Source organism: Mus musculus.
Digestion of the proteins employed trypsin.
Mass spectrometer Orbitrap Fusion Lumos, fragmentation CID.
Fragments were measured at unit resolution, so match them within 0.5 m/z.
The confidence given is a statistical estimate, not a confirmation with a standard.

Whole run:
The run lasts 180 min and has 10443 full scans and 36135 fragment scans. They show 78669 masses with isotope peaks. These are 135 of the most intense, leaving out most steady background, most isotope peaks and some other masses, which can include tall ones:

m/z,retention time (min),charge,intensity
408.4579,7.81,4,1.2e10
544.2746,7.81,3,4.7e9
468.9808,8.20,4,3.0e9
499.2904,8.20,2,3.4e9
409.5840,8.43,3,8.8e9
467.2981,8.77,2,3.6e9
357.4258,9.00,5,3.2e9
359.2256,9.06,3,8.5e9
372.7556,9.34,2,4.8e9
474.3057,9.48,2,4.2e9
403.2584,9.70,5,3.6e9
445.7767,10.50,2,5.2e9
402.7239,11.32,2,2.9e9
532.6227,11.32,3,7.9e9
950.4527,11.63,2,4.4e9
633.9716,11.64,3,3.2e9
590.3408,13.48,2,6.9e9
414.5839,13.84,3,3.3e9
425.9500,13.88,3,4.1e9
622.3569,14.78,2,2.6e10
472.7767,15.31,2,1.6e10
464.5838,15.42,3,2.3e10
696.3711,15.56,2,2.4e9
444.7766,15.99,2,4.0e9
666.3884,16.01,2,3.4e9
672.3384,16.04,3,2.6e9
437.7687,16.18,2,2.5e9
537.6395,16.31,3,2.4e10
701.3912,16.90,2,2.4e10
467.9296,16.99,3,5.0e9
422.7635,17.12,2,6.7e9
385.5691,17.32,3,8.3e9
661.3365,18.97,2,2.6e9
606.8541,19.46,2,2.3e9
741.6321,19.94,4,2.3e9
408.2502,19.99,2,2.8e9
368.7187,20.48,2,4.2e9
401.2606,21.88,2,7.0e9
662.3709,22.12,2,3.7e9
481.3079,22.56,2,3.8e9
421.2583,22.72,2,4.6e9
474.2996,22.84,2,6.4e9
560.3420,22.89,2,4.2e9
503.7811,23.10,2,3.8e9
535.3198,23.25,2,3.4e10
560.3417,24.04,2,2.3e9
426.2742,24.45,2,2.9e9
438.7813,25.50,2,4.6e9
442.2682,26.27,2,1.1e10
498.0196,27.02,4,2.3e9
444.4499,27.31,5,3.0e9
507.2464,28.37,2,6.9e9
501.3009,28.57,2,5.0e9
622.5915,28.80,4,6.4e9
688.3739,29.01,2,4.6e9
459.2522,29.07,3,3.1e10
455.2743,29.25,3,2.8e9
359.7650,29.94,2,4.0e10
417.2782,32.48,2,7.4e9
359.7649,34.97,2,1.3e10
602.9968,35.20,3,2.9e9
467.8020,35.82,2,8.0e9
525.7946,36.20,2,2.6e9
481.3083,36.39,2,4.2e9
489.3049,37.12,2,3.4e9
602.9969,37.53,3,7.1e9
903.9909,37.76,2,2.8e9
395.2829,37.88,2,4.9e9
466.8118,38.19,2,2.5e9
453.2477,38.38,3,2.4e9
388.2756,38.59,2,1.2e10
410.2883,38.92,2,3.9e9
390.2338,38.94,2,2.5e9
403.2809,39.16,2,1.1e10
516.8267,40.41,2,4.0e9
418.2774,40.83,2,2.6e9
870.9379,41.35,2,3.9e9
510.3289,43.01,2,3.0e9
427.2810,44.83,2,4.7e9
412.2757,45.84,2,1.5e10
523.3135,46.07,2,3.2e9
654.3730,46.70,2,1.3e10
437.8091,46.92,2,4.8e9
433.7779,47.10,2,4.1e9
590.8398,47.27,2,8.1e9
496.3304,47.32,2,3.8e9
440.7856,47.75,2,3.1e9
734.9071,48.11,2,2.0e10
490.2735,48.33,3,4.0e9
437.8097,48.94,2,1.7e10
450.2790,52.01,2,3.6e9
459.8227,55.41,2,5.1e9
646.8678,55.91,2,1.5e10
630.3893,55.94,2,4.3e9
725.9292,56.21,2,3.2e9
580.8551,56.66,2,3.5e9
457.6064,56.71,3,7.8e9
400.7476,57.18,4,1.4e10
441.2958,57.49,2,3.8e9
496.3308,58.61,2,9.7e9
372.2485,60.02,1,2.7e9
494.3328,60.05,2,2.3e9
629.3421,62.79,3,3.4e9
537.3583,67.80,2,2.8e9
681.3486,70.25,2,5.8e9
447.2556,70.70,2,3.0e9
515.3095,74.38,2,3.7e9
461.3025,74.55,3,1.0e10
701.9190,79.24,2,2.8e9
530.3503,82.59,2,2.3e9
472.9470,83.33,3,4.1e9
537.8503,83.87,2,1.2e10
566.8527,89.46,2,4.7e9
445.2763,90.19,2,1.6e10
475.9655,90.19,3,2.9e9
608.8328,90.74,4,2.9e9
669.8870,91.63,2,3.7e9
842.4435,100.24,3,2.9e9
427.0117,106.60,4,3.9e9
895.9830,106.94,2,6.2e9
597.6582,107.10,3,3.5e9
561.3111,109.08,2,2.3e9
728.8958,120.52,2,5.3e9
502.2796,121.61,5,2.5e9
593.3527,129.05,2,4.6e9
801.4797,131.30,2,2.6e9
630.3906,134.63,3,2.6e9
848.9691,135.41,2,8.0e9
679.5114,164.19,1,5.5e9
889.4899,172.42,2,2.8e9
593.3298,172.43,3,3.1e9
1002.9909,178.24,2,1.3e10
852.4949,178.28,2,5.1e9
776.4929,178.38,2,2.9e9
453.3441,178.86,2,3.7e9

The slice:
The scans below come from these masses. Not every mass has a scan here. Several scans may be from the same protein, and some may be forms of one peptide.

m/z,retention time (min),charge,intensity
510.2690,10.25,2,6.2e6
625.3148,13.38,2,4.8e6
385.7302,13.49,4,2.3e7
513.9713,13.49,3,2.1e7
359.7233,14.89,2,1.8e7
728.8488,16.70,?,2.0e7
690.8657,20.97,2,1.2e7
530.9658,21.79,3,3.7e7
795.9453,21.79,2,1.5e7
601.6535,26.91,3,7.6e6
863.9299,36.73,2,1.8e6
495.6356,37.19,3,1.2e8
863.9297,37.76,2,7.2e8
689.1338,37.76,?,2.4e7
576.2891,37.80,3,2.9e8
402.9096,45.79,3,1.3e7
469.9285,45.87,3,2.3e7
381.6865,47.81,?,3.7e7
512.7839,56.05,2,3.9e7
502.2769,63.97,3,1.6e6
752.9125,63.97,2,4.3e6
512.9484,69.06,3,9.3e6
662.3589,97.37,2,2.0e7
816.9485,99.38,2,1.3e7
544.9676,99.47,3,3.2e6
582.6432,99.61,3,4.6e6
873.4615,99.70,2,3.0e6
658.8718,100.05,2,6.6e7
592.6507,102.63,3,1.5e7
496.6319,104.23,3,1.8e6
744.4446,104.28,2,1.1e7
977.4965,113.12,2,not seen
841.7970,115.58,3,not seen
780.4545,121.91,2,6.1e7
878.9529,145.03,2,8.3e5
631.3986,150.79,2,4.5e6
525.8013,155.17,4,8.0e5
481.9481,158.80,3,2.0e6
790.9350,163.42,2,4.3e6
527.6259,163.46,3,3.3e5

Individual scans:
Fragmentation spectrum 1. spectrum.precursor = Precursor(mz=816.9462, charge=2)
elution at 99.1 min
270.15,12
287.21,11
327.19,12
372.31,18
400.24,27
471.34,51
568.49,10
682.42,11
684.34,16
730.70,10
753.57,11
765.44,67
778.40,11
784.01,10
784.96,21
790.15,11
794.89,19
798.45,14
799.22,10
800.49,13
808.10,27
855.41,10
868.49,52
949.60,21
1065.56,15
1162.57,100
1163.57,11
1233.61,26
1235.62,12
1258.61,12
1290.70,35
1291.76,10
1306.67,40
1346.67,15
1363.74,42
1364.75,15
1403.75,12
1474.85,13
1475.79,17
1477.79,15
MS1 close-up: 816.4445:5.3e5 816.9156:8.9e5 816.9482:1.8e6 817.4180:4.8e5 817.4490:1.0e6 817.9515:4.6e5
Annotation: [(287.21, "b1"), (372.31, "a2"), (400.24, "b2"), (471.34, "b3"), (568.49, "b4"), (753.57, "b6"), (765.44, "y6"), (808.10, "parent-H2O++"), (868.49, "b7"), (1065.56, "y9"), (1162.57, "y10"), (1163.57, "y10 isotope"), (1233.61, "y11"), (1258.61, "b10"), (1346.67, "y12")]
Likeliest peptide: [+229.1629]-GLAPGQDYQVTVR
Confidence: firm
Protein: Tenascin XB (Tnxb, A0A5F8MPH8)

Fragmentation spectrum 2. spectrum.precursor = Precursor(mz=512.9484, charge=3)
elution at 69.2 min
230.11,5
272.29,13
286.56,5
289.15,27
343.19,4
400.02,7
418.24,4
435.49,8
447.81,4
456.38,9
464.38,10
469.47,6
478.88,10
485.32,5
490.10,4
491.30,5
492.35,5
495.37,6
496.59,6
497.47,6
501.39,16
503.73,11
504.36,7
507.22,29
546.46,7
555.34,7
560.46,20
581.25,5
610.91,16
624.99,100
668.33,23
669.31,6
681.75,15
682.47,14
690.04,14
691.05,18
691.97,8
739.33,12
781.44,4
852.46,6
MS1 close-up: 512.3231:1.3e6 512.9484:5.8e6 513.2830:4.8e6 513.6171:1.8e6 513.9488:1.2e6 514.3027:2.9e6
Annotation: [(289.15, "y2"), (343.19, "b4++"), (418.24, "y3"), (435.49, "b6++"), (478.88, "b7++"), (507.22, "parent-H2O+++"), (555.34, "b3-NH3"), (560.46, "b8++"), (581.25, "y4"), (624.99, "b9++"), (668.33, "y5"), (669.31, "y5 isotope"), (681.75, "b10++"), (739.33, "y6"), (852.46, "y7")]
Likeliest peptide: [+229.1629]-GRELLASYENR
Confidence: firm
Protein: Periplakin (Ppl, Q9R269)

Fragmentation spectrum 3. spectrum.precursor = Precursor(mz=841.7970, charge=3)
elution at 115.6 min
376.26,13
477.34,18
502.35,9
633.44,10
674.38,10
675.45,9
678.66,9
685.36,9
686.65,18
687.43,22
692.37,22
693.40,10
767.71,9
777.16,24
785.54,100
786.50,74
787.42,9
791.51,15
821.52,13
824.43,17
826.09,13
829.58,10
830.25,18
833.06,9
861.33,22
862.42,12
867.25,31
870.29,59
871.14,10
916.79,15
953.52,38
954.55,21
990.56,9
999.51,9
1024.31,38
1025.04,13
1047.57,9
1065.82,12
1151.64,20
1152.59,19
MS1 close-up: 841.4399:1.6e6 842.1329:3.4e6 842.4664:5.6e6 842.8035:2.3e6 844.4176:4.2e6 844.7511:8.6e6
Annotation: [(376.26, "y1"), (477.34, "y2"), (674.38, "y4-H2O"), (692.37, "y4"), (693.40, "y4 isotope"), (767.71, "b14++"), (785.54, "b6"), (791.51, "y5"), (821.52, "y14++"), (867.25, "b16++"), (870.29, "y15++"), (916.79, "b17++"), (953.52, "b8"), (954.55, "b8 isotope"), (990.56, "y7"), (1024.31, "b19++"), (1047.57, "y19++"), (1151.64, "b10")]
Likeliest peptide: [+229.1629]-NSSPAVPAPTPEGVQAVNTTK[+229.1629]
Confidence: firm
Protein: Treacle protein (Tcof1, O08784)

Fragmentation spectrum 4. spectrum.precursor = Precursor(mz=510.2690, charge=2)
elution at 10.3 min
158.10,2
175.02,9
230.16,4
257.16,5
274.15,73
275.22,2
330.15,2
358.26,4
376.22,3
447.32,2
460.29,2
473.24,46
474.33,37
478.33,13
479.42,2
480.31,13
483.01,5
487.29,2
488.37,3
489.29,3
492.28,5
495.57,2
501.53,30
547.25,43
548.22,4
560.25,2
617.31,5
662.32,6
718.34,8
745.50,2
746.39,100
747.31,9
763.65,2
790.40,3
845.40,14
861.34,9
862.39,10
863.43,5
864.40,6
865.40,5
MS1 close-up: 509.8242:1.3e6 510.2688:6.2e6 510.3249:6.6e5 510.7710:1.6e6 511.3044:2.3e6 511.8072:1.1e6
Annotation: [(158.10, "y1-NH3"), (175.02, "y1"), (257.16, "y2-NH3"), (274.15, "y2"), (330.15, "a1"), (358.26, "b1"), (460.29, "y4"), (473.24, "b2"), (501.53, "parent-H2O++"), (547.25, "y5"), (548.22, "y5 isotope"), (560.25, "b3"), (617.31, "b4"), (662.32, "y6"), (718.34, "a5"), (746.39, "b5"), (747.31, "b5 isotope"), (845.40, "b6")]
Likeliest peptide: [+229.1629]-QDSGEVR
Confidence: firm
Protein: Eukaryotic translation initiation factor 5A-1 (Eif5a, P63242)

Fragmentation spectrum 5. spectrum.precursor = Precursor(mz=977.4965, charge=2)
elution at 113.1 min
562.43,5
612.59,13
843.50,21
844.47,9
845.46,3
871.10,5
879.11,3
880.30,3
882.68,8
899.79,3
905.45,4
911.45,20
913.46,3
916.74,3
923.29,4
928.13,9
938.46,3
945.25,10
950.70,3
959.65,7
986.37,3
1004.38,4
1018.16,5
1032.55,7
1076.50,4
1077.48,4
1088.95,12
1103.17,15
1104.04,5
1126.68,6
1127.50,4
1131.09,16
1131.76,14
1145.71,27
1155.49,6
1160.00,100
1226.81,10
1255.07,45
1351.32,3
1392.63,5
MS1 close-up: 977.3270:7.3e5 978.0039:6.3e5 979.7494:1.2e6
Annotation: [(562.43, "y3"), (911.45, "y6"), (1392.63, "b10")]
Likeliest peptide: [+229.1629]-SNNYATYYADSVK[+229.1629]
Confidence: good
Protein: Anti-lipoteichoic acid heavy chain variable region (Q2VT26)

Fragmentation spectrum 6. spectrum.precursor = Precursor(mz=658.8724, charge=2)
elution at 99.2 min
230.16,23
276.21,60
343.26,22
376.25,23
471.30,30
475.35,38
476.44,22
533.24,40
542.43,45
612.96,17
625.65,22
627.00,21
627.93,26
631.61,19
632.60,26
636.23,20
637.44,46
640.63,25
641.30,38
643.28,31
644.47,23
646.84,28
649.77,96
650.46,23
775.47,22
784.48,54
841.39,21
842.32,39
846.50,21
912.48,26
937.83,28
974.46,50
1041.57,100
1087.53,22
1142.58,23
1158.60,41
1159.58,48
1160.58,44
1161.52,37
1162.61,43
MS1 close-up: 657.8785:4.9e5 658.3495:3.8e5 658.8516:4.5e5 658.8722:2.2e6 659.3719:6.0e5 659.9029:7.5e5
Annotation: [(276.21, "y2"), (343.26, "b1"), (471.30, "b2"), (533.24, "y4"), (542.43, "b3"), (637.44, "b4-H2O"), (649.77, "parent-H2O++"), (775.47, "y6"), (784.48, "b5"), (846.50, "y7"), (912.48, "b6"), (974.46, "y8"), (1041.57, "b7"), (1142.58, "b8")]
Likeliest peptide: [+229.1629]-LQALEQETR
Confidence: firm
Protein: Periplakin (Ppl, Q9R269)

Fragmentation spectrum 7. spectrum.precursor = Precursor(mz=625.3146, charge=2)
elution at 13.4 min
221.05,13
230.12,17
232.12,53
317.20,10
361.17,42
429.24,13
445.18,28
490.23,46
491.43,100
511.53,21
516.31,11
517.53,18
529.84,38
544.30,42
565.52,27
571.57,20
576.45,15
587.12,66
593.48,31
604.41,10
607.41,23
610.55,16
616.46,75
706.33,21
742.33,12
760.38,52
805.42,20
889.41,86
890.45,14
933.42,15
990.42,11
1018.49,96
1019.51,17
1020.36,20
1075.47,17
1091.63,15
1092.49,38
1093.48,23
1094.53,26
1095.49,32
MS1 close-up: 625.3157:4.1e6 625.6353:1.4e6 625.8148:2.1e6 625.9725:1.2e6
Annotation: [(232.12, "y2"), (317.20, "b1"), (361.17, "y3"), (445.18, "b2"), (490.23, "y4"), (516.31, "a3"), (544.30, "b3"), (616.46, "parent-H2O++"), (706.33, "y6"), (742.33, "b5-H2O"), (760.38, "b5"), (805.42, "y7"), (889.41, "b6"), (890.45, "b6 isotope"), (933.42, "y8"), (1018.49, "b7"), (1019.51, "b7 isotope"), (1075.47, "b8")]
Likeliest peptide: [+229.1629]-SQVSEEEGR
Confidence: firm
Protein: Protein 4.1 (Epb41, P48193)

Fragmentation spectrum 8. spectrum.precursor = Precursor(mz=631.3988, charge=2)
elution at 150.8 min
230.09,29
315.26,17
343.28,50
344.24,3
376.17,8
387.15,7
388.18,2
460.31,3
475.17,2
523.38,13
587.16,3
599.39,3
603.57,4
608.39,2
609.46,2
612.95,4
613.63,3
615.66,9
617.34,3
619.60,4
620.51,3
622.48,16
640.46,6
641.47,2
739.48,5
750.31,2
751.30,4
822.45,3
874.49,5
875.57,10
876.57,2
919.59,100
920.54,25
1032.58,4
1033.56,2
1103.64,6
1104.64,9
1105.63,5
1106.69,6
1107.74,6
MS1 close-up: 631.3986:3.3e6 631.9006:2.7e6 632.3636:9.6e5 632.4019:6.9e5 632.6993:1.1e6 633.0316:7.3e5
Annotation: [(315.26, "a1"), (343.28, "b1"), (376.17, "y1 or y4++"), (460.31, "y6++"), (523.38, "y2"), (622.48, "y3"), (640.46, "b4"), (641.47, "b4 isotope"), (739.48, "b5"), (822.45, "y5"), (919.59, "y6"), (920.54, "y6 isotope")]
Likeliest peptide: [+229.1629]-LPAEVFK[+229.1629]
Confidence: firm
Protein: Bifunctional polynucleotide phosphatase/kinase (Pnkp, Q9JLV6)

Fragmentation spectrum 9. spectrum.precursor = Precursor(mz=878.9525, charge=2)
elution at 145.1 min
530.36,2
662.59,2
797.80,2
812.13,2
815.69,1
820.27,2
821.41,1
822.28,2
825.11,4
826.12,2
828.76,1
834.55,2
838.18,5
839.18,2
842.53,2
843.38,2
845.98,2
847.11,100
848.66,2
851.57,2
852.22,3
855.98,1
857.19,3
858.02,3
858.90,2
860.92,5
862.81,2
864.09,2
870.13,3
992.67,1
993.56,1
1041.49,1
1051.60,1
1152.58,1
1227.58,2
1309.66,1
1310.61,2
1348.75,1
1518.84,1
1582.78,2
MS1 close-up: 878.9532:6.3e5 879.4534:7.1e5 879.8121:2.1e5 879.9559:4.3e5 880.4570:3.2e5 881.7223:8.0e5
Annotation: [(822.28, "y6"), (870.13, "parent-H2O++")]
Likeliest peptide: [+229.1629]-DM[+15.9949]LTQTYELIER
Confidence: good
Protein: General transcription factor 3C polypeptide 1 (Gtf3c1, Q8K284)

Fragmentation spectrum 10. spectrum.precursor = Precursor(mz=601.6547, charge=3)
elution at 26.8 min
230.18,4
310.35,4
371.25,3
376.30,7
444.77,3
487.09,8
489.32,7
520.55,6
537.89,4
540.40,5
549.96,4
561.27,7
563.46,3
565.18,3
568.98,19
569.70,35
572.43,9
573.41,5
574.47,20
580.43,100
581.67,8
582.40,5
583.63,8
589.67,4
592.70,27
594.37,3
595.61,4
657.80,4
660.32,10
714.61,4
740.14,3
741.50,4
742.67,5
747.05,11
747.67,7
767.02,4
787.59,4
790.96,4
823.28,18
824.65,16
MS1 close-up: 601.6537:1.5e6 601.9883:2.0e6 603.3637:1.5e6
Annotation: [(376.30, "y1"), (489.32, "y2"), (572.43, "y8++"), (657.80, "b10++"), (660.32, "b4"), (741.50, "y4")]
Likeliest peptide: [+229.1629]-TSNQPGTM[+15.9949]HDLK[+229.1629]
Confidence: good
Protein: General transcription factor 3C polypeptide 5 (Gtf3c5, Q8R2T8)

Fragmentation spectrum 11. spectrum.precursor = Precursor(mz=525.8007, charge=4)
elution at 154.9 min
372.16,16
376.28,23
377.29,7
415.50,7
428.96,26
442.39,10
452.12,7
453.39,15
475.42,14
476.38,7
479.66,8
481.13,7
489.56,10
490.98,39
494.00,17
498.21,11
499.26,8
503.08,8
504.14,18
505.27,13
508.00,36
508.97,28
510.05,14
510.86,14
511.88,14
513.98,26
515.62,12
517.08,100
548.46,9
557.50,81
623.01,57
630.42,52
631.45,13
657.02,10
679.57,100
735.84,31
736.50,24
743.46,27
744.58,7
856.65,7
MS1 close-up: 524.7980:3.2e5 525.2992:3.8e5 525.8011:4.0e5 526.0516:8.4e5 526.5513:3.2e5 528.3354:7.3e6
Annotation: [(415.50, "y10+++"), (490.98, "y12+++"), (517.08, "b3"), (557.50, "y9++"), (623.01, "y10++"), (630.42, "b4"), (631.45, "b4 isotope"), (679.57, "y11++ or b10++"), (735.84, "y12++"), (743.46, "b5"), (744.58, "b5 isotope"), (856.65, "b6")]
Likeliest peptide: [+229.1629]-SSLIILMPHHVEPLER
Confidence: firm
Protein: Serpin H1 (Serpinh1, P19324)

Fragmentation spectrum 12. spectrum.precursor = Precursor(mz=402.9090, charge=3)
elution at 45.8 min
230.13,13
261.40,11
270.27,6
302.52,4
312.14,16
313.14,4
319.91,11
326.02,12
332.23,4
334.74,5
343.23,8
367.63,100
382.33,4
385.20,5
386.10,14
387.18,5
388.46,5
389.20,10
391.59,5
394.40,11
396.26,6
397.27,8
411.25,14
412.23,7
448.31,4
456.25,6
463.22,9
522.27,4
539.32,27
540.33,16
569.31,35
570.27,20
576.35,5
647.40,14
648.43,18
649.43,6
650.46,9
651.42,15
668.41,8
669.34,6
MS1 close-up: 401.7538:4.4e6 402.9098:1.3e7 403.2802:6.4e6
Annotation: [(270.27, "y4++"), (312.14, "y2"), (319.91, "y5++"), (334.74, "b4++"), (411.25, "y3"), (448.31, "b6++"), (456.25, "b2"), (522.27, "y4-NH3"), (539.32, "y4"), (569.31, "b3"), (668.41, "b4")]
Likeliest peptide: [+229.1629]-EPLVQVHR
Confidence: good
Protein: Transcriptional regulator ATRX (Atrx, Q61687)

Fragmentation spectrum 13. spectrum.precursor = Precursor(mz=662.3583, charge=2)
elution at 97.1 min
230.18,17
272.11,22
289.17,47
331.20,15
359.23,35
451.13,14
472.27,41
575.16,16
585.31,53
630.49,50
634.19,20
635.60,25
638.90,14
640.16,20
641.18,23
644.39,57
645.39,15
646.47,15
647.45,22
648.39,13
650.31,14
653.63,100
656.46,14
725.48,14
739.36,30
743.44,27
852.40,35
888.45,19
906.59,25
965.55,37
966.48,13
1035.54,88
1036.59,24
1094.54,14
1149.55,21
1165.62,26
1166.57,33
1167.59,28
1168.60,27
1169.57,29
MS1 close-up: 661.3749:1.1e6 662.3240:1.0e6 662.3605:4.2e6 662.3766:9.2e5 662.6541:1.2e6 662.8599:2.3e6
Compared with scan 2, the neutral mass is about 213.12 Da lighter. Shared peaks include scan 2's y2, y6 and y7.
Annotation: [(272.11, "y2-NH3"), (289.17, "y2"), (331.20, "a1"), (359.23, "b1"), (472.27, "b2"), (585.31, "b3"), (650.31, "y5-H2O"), (653.63, "parent-H2O++"), (656.46, "b4"), (725.48, "b5-H2O"), (739.36, "y6"), (743.44, "b5"), (852.40, "y7"), (888.45, "b6-H2O"), (906.59, "b6"), (965.55, "y8"), (966.48, "y8 isotope"), (1035.54, "b7"), (1036.59, "b7 isotope"), (1149.55, "b8")]
Likeliest peptide: [+229.1629]-ELLASYENR
Confidence: firm
Protein: Periplakin (Ppl, Q9R269)

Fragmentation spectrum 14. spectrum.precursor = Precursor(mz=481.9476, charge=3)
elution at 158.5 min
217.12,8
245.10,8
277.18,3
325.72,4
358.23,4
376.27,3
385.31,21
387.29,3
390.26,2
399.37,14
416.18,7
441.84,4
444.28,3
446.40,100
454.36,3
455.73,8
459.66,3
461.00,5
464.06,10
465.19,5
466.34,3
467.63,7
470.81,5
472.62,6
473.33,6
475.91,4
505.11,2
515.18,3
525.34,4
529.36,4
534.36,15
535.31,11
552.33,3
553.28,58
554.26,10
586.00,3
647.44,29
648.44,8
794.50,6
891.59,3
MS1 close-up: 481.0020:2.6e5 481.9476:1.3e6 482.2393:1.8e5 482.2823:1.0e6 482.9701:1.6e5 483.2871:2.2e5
Annotation: [(277.18, "b3++"), (325.72, "b4++"), (387.29, "y3"), (399.37, "b5++"), (416.18, "b2"), (446.40, "y7++"), (455.73, "b6++"), (525.34, "a3"), (529.36, "b7++"), (534.36, "y4"), (553.28, "b3"), (554.26, "b3 isotope"), (586.00, "b8++"), (647.44, "y5"), (648.44, "y5 isotope"), (794.50, "y6"), (891.59, "y7")]
Likeliest peptide: [+229.1629]-ADHPFIFLVR
Confidence: firm
Protein: Serpin H1 (Serpinh1, P19324)

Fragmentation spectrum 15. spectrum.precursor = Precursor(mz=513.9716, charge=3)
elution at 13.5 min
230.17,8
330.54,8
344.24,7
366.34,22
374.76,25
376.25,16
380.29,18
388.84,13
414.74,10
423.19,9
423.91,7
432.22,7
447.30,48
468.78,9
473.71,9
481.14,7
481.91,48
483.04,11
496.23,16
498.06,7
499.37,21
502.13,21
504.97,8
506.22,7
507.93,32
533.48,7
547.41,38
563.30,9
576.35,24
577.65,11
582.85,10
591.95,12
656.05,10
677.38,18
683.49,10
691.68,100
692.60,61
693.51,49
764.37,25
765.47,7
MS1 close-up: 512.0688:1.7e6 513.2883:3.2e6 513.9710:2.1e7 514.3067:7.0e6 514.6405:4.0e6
Annotation: [(376.25, "y1"), (388.84, "b5++"), (423.19, "b6-H2O++ or y6-H2O++"), (447.30, "y2"), (473.71, "b7-H2O++"), (507.93, "parent-H2O+++"), (547.41, "b8++"), (563.30, "b3-NH3"), (576.35, "y3"), (577.65, "y9++"), (582.85, "b9++"), (677.38, "y4 or b4"), (764.37, "y5"), (765.47, "y5 isotope")]
Likeliest peptide: [+229.1629]-RHGPVSTEAK[+229.1629]
Confidence: firm
Protein: Tenascin XB (Tnxb, A0A5F8MPH8)

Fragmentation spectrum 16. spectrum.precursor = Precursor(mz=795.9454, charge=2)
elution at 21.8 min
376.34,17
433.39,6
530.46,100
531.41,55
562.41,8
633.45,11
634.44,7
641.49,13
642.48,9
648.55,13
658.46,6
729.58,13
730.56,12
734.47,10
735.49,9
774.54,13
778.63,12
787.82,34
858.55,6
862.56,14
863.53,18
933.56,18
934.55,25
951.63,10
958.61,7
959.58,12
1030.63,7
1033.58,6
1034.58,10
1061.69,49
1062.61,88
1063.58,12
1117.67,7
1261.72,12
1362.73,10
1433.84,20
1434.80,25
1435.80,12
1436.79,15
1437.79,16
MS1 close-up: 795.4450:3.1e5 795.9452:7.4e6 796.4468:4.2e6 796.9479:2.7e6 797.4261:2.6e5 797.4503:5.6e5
Annotation: [(376.34, "y1"), (433.39, "y2"), (530.46, "y3"), (562.41, "b4"), (633.45, "b5"), (641.49, "y4-NH3"), (658.46, "y4"), (729.58, "y5"), (734.47, "b6"), (862.56, "b7"), (933.56, "b8"), (958.61, "y7"), (1033.58, "a9"), (1061.69, "b9")]
Likeliest peptide: [+229.1629]-TGSSATQAQPGK[+229.1629]
Confidence: firm
Protein: Treacle protein (Tcof1, O08784)

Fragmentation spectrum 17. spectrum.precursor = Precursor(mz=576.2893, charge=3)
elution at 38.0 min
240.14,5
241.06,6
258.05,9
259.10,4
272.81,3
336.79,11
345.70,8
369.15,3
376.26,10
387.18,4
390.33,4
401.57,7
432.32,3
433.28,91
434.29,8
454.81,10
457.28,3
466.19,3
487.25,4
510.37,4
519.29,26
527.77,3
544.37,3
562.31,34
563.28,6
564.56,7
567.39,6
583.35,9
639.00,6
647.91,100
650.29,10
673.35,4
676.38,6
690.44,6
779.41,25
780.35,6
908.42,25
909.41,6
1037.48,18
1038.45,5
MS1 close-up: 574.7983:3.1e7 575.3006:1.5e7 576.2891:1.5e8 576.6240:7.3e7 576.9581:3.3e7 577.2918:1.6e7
Annotation: [(345.70, "y4++"), (376.26, "y1"), (433.28, "y2"), (434.29, "y2 isotope"), (454.81, "b5++"), (487.25, "b2"), (510.37, "b6-H2O++"), (519.29, "b6++"), (544.37, "y3-H2O"), (562.31, "y3"), (563.28, "y3 isotope"), (583.35, "b7++"), (647.91, "b8++"), (650.29, "b3"), (673.35, "y4-NH3"), (690.44, "y4"), (779.41, "b4"), (780.35, "b4 isotope"), (908.42, "b5"), (909.41, "b5 isotope"), (1037.48, "b6"), (1038.45, "b6 isotope")]
Likeliest peptide: [+229.1629]-EQYEEEQEGK[+229.1629]
Confidence: firm
Protein: Myosin-8 (Myh8, P13542) (or a close relative)

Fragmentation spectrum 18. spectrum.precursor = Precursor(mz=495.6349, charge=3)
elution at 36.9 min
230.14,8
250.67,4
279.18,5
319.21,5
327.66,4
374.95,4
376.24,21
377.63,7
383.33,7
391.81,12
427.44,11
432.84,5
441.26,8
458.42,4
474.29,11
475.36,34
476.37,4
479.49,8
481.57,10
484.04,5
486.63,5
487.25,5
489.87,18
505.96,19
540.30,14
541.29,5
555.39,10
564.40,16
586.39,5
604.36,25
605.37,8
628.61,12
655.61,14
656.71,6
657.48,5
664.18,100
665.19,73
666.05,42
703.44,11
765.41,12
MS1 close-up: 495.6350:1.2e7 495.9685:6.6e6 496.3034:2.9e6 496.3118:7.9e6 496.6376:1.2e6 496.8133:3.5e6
Annotation: [(250.67, "b2++"), (279.18, "b3++"), (327.66, "b4++"), (376.24, "y1"), (391.81, "b5++"), (441.26, "b6++"), (475.36, "y2"), (476.37, "y2 isotope"), (489.87, "parent-H2O+++"), (505.96, "b7++"), (540.30, "b3-NH3"), (541.29, "b3-NH3 isotope"), (555.39, "b8++"), (586.39, "y3-H2O"), (604.36, "y3"), (605.37, "y3 isotope"), (703.44, "y4")]
Likeliest peptide: [+229.1629]-NRGPQVEVK[+229.1629]
Confidence: firm
Protein: Periplakin (Ppl, Q9R269)

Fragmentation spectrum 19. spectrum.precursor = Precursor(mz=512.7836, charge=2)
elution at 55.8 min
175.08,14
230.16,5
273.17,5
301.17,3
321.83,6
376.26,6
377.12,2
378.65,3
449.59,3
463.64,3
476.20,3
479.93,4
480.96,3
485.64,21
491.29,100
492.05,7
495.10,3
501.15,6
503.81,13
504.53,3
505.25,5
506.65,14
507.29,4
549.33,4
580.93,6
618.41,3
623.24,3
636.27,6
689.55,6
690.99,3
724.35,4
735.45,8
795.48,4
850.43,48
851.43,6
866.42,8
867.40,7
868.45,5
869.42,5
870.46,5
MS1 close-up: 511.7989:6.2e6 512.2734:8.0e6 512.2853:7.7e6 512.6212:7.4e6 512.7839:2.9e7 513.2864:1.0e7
Annotation: [(175.08, "y1"), (301.17, "b1"), (476.20, "y4"), (503.81, "parent-H2O++"), (549.33, "b3"), (618.41, "b4-H2O"), (623.24, "y5"), (636.27, "b4"), (724.35, "y6"), (735.45, "b5"), (850.43, "b6"), (851.43, "b6 isotope")]
Likeliest peptide: [+229.1629]-ATFSVDR
Confidence: firm
Protein: Immunoglobulin heavy variable V1-11 (Ighv1-11, A0A0A6YWI9)

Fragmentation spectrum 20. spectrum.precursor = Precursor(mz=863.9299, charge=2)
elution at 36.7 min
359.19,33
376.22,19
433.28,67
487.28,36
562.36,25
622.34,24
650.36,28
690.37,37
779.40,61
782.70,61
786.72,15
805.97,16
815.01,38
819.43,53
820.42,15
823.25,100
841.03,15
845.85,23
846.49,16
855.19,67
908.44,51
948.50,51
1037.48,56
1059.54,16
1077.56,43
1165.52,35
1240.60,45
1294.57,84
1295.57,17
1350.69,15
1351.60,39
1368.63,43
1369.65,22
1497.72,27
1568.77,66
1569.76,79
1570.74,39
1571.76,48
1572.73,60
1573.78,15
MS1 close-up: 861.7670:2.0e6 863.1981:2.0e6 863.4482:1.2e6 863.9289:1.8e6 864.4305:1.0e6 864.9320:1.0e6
The same neutral mass as scan 17, at another charge. The peaks in common include that scan's b3, b4, b5, b6, y1, y2, y3 and y4.
Annotation: [(359.19, "b1"), (376.22, "y1"), (433.28, "y2"), (487.28, "b2"), (562.36, "y3"), (622.34, "a3"), (650.36, "b3"), (690.37, "y4"), (779.40, "b4"), (819.43, "y5"), (820.42, "y5 isotope"), (855.19, "parent-H2O++"), (908.44, "b5"), (948.50, "y6"), (1037.48, "b6"), (1059.54, "y7-H2O"), (1077.56, "y7"), (1165.52, "b7"), (1240.60, "y8"), (1294.57, "b8"), (1295.57, "b8 isotope"), (1350.69, "y9-H2O"), (1351.60, "b9"), (1368.63, "y9"), (1369.65, "y9 isotope")]
Likeliest peptide: [+229.1629]-EQYEEEQEGK[+229.1629]
Confidence: firm
Protein: Myosin-8 (Myh8, P13542) (or a close relative)

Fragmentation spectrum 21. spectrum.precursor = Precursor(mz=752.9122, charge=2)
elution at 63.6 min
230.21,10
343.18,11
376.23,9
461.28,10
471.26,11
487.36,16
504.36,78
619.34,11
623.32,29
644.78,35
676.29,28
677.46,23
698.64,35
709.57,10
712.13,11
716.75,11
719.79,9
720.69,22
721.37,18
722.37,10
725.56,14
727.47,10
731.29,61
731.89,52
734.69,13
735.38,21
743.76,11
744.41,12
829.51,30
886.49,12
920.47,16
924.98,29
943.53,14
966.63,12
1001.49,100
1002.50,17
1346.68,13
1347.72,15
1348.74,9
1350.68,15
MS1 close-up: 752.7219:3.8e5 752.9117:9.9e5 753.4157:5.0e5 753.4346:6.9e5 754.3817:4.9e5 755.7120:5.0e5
Annotation: [(376.23, "y1"), (461.28, "b2"), (487.36, "y2-NH3"), (504.36, "y2"), (619.34, "y3"), (676.29, "b4"), (743.76, "parent-H2O++"), (829.51, "y5"), (886.49, "b6"), (943.53, "y6"), (1001.49, "b7"), (1002.50, "b7 isotope")]
Likeliest peptide: [+229.1629]-AC[+57.0215]TNPIDQK[+229.1629]
Confidence: firm
Protein: General transcription factor 3C polypeptide 5 (Gtf3c5, Q8R2T8)

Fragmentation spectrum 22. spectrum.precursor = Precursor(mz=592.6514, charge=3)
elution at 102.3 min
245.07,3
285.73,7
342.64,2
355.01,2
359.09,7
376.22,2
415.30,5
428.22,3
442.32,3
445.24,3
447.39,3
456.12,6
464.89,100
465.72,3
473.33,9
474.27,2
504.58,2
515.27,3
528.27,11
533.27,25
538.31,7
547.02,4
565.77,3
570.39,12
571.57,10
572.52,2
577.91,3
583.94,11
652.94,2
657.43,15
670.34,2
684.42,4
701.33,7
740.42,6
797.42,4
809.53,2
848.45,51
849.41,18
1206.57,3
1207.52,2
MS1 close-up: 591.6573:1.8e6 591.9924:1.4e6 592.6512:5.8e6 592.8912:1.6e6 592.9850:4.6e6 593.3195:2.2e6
Annotation: [(285.73, "y3++"), (376.22, "y1"), (464.89, "y6++"), (473.33, "y2"), (474.27, "b2"), (570.39, "y3"), (684.42, "y4"), (701.33, "b4"), (848.45, "b5"), (849.41, "b5 isotope"), (1206.57, "b8"), (1207.52, "b8 isotope")]
Likeliest peptide: [+229.1629]-EDQVFPM[+15.9949]NPPK[+229.1629]
Confidence: firm
Protein: Myosin-8 (Myh8, P13542)

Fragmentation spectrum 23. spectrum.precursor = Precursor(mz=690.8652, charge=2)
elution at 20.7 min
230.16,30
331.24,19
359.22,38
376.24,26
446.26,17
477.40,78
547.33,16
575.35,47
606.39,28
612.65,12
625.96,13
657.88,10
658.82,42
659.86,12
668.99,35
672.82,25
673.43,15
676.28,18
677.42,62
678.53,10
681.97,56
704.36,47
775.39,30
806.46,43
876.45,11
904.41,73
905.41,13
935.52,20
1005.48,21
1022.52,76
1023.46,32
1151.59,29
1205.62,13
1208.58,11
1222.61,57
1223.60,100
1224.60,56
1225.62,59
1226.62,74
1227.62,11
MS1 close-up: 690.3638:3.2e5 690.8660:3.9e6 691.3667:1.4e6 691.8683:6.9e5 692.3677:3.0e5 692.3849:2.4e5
Annotation: [(331.24, "a1"), (359.22, "b1"), (376.24, "y1"), (446.26, "b2"), (477.40, "y2"), (547.33, "a3"), (575.35, "b3"), (606.39, "y3"), (677.42, "y4"), (678.53, "y4 isotope"), (681.97, "parent-H2O++"), (704.36, "b4"), (775.39, "b5"), (806.46, "y5"), (876.45, "a6"), (904.41, "b6"), (905.41, "b6 isotope"), (935.52, "y6"), (1005.48, "b7"), (1022.52, "y7"), (1023.46, "y7 isotope")]
Likeliest peptide: [+229.1629]-ESEEAETK[+229.1629]
Confidence: firm
Protein: Glutamate-rich protein 5 (Erich5, Q8K0S2)

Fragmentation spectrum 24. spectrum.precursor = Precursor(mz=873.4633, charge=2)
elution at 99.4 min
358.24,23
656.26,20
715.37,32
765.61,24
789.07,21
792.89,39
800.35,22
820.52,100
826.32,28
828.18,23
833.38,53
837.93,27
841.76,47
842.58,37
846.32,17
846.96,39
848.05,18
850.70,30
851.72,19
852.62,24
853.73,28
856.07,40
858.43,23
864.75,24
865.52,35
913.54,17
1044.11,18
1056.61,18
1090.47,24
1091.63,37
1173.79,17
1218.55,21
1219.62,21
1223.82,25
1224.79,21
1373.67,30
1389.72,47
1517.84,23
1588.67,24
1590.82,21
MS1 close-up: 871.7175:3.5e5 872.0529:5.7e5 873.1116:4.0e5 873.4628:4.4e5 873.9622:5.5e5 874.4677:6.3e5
Annotation: [(358.24, "b1"), (656.26, "b4 or y6-NH3"), (800.35, "b6"), (833.38, "y7"), (864.75, "parent-H2O++"), (913.54, "b7"), (1056.61, "b8-NH3"), (1090.47, "y10"), (1218.55, "y11")]
Likeliest peptide: [+229.1629]-QGLQGSLC[+57.0215]VAEQAR
Confidence: good
Protein: Rootletin (Crocc, Q8CJ40)

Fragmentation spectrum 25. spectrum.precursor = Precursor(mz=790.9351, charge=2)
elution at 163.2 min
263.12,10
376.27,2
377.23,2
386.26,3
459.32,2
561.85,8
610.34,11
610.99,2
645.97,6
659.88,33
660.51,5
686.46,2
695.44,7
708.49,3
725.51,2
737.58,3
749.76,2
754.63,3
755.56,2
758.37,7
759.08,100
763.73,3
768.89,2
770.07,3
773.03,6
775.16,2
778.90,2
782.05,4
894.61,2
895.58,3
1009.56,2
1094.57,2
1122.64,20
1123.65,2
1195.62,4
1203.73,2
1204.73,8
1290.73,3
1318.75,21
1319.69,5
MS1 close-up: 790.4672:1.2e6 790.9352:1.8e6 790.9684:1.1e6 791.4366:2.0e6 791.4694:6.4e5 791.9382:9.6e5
Annotation: [(263.12, "y2"), (386.26, "b1"), (459.32, "y4"), (561.85, "b8++"), (610.34, "b9++"), (659.88, "b10++"), (695.44, "b4"), (708.49, "b11++"), (782.05, "parent-H2O++"), (1009.56, "b7"), (1094.57, "a8"), (1122.64, "b8"), (1123.65, "b8 isotope"), (1195.62, "y11"), (1290.73, "a10"), (1318.75, "b10"), (1319.69, "b10 isotope")]
Likeliest peptide: [+229.1629]-RPPDNEALPVPF
Confidence: firm
Protein: GPI-anchor transamidase component PIGT (Pigt, Q8BXQ2)

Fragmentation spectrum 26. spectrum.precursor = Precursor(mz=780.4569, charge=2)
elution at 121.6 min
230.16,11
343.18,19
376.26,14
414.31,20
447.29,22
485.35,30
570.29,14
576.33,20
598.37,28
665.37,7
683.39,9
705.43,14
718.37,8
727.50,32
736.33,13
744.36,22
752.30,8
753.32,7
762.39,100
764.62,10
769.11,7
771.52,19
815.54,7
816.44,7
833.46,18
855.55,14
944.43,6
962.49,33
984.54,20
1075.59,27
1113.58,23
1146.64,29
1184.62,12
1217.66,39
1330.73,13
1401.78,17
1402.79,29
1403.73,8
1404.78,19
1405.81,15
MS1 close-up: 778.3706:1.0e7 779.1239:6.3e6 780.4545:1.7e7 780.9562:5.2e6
Annotation: [(343.18, "b1"), (376.26, "y1"), (414.31, "b2"), (447.29, "y2"), (485.35, "b3"), (576.33, "y3"), (598.37, "b4"), (705.43, "y4"), (727.50, "b5"), (771.52, "parent-H2O++"), (815.54, "y5-H2O"), (833.46, "y5"), (855.55, "b6"), (944.43, "y6-H2O"), (962.49, "y6"), (984.54, "b7"), (1075.59, "y7"), (1113.58, "b8"), (1146.64, "y8"), (1184.62, "b9"), (1217.66, "y9")]
Likeliest peptide: [+229.1629]-LAALEQEEAK[+229.1629]
Confidence: firm
Protein: Periplakin (Ppl, Q9R269)

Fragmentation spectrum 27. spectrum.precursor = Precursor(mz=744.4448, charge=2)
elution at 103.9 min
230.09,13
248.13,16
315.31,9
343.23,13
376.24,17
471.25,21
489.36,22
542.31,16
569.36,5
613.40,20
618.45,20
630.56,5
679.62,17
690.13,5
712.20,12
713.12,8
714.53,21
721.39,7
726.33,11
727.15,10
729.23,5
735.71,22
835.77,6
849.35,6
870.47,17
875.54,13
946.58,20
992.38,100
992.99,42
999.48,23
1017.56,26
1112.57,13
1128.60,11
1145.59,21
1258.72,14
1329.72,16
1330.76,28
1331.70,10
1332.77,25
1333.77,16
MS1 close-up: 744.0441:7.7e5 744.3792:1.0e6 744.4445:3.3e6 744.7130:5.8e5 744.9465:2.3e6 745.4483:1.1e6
Annotation: [(315.31, "a1"), (343.23, "b1"), (376.24, "y1"), (471.25, "b2"), (489.36, "y2"), (542.31, "b3"), (613.40, "b4"), (618.45, "y3"), (735.71, "parent-H2O++"), (870.47, "b6"), (875.54, "y5"), (946.58, "y6"), (999.48, "b7"), (1017.56, "y7"), (1112.57, "b8"), (1128.60, "y8-NH3"), (1145.59, "y8")]
Likeliest peptide: [+229.1629]-LQAAQEELK[+229.1629]
Confidence: firm
Protein: Rootletin (Crocc, Q8CJ40)

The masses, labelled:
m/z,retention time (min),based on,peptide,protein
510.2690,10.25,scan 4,[+229.1629]-QDSGEVR,Eif5a
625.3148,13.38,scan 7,[+229.1629]-SQVSEEEGR,Epb41
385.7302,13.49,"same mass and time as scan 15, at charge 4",[+229.1629]-RHGPVSTEAK[+229.1629],Tnxb
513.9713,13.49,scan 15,[+229.1629]-RHGPVSTEAK[+229.1629],Tnxb
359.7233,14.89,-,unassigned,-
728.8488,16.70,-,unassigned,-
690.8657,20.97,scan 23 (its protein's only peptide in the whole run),[+229.1629]-ESEEAETK[+229.1629],Erich5 (rests on one peptide)
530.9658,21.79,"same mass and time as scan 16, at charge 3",[+229.1629]-TGSSATQAQPGK[+229.1629],Tcof1
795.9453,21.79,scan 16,[+229.1629]-TGSSATQAQPGK[+229.1629],Tcof1
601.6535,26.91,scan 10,[+229.1629]-TSNQPGTM[+15.9949]HDLK[+229.1629],Gtf3c5
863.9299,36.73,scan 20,[+229.1629]-EQYEEEQEGK[+229.1629],Myh8 (or a close relative)
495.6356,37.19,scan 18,[+229.1629]-NRGPQVEVK[+229.1629],Ppl
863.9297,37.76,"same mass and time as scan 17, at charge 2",[+229.1629]-EQYEEEQEGK[+229.1629],Myh8 (or a close relative)
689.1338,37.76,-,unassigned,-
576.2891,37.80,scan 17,[+229.1629]-EQYEEEQEGK[+229.1629],Myh8 (or a close relative)
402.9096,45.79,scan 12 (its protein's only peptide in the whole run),[+229.1629]-EPLVQVHR,Atrx (rests on one peptide)
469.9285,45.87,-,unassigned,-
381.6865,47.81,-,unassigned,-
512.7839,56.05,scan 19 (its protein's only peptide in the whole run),[+229.1629]-ATFSVDR,Ighv1-11 (rests on one peptide)
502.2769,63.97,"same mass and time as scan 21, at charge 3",[+229.1629]-AC[+57.0215]TNPIDQK[+229.1629],Gtf3c5
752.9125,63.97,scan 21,[+229.1629]-AC[+57.0215]TNPIDQK[+229.1629],Gtf3c5
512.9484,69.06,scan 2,[+229.1629]-GRELLASYENR,Ppl
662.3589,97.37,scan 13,[+229.1629]-ELLASYENR,Ppl
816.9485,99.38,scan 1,[+229.1629]-GLAPGQDYQVTVR,Tnxb
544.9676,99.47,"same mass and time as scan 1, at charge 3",[+229.1629]-GLAPGQDYQVTVR,Tnxb
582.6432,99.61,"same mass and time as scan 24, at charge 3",[+229.1629]-QGLQGSLC[+57.0215]VAEQAR,Crocc
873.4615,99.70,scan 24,[+229.1629]-QGLQGSLC[+57.0215]VAEQAR,Crocc
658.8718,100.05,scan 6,[+229.1629]-LQALEQETR,Ppl
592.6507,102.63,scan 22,[+229.1629]-EDQVFPM[+15.9949]NPPK[+229.1629],Myh8
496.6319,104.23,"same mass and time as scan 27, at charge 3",[+229.1629]-LQAAQEELK[+229.1629],Crocc
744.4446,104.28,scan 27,[+229.1629]-LQAAQEELK[+229.1629],Crocc
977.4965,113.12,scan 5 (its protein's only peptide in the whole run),[+229.1629]-SNNYATYYADSVK[+229.1629],Anti-lipoteichoic acid heavy chain variable region (Q2VT26) (rests on one peptide)
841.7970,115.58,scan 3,[+229.1629]-NSSPAVPAPTPEGVQAVNTTK[+229.1629],Tcof1
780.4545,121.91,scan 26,[+229.1629]-LAALEQEEAK[+229.1629],Ppl
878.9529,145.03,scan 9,[+229.1629]-DM[+15.9949]LTQTYELIER,Gtf3c1
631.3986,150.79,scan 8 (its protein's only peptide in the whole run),[+229.1629]-LPAEVFK[+229.1629],Pnkp (rests on one peptide)
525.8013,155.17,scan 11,[+229.1629]-SSLIILMPHHVEPLER,Serpinh1
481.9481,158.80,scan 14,[+229.1629]-ADHPFIFLVR,Serpinh1
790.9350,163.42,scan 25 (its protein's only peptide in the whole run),[+229.1629]-RPPDNEALPVPF,Pigt (rests on one peptide)
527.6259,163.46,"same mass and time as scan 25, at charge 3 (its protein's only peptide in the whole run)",[+229.1629]-RPPDNEALPVPF,Pigt (rests on one peptide)

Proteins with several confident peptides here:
- Scans 1 and 15: 2 peptides of Tenascin XB (Tnxb, A0A5F8MPH8). These scans cover residues 796-808 and 3454-3463 of its 4356 residues.
- Scans 2, 6, 13, 18 and 26: 5 peptides of Periplakin (Ppl, Q9R269). These scans cover residues 622-632, 976-984, 1219-1227 and 1426-1435 of its 1755 residues.
- Scans 3 and 16: 2 peptides of Treacle protein (Tcof1, O08784). These scans cover residues 807-818 and 851-871 of its 1320 residues.
- Scans 10 and 21: 2 peptides of General transcription factor 3C polypeptide 5 (Gtf3c5, Q8R2T8). These scans cover residues 241-249 and 356-367 of its 520 residues.
- Scans 11 and 14: 2 peptides of Serpin H1 (Serpinh1, P19324). These scans cover residues 264-279 and 383-392 of its 417 residues.
- Scans 17, 20 and 22: 2 peptides of Myosin-8 (Myh8, P13542). These scans cover residues 76-86 and 1348-1357 of its 1937 residues. 1 of the peptides could also come from a close relative.
- Scans 24 and 27: 2 peptides of Rootletin (Crocc, Q8CJ40). These scans cover residues 630-638 and 803-816 of its 2009 residues.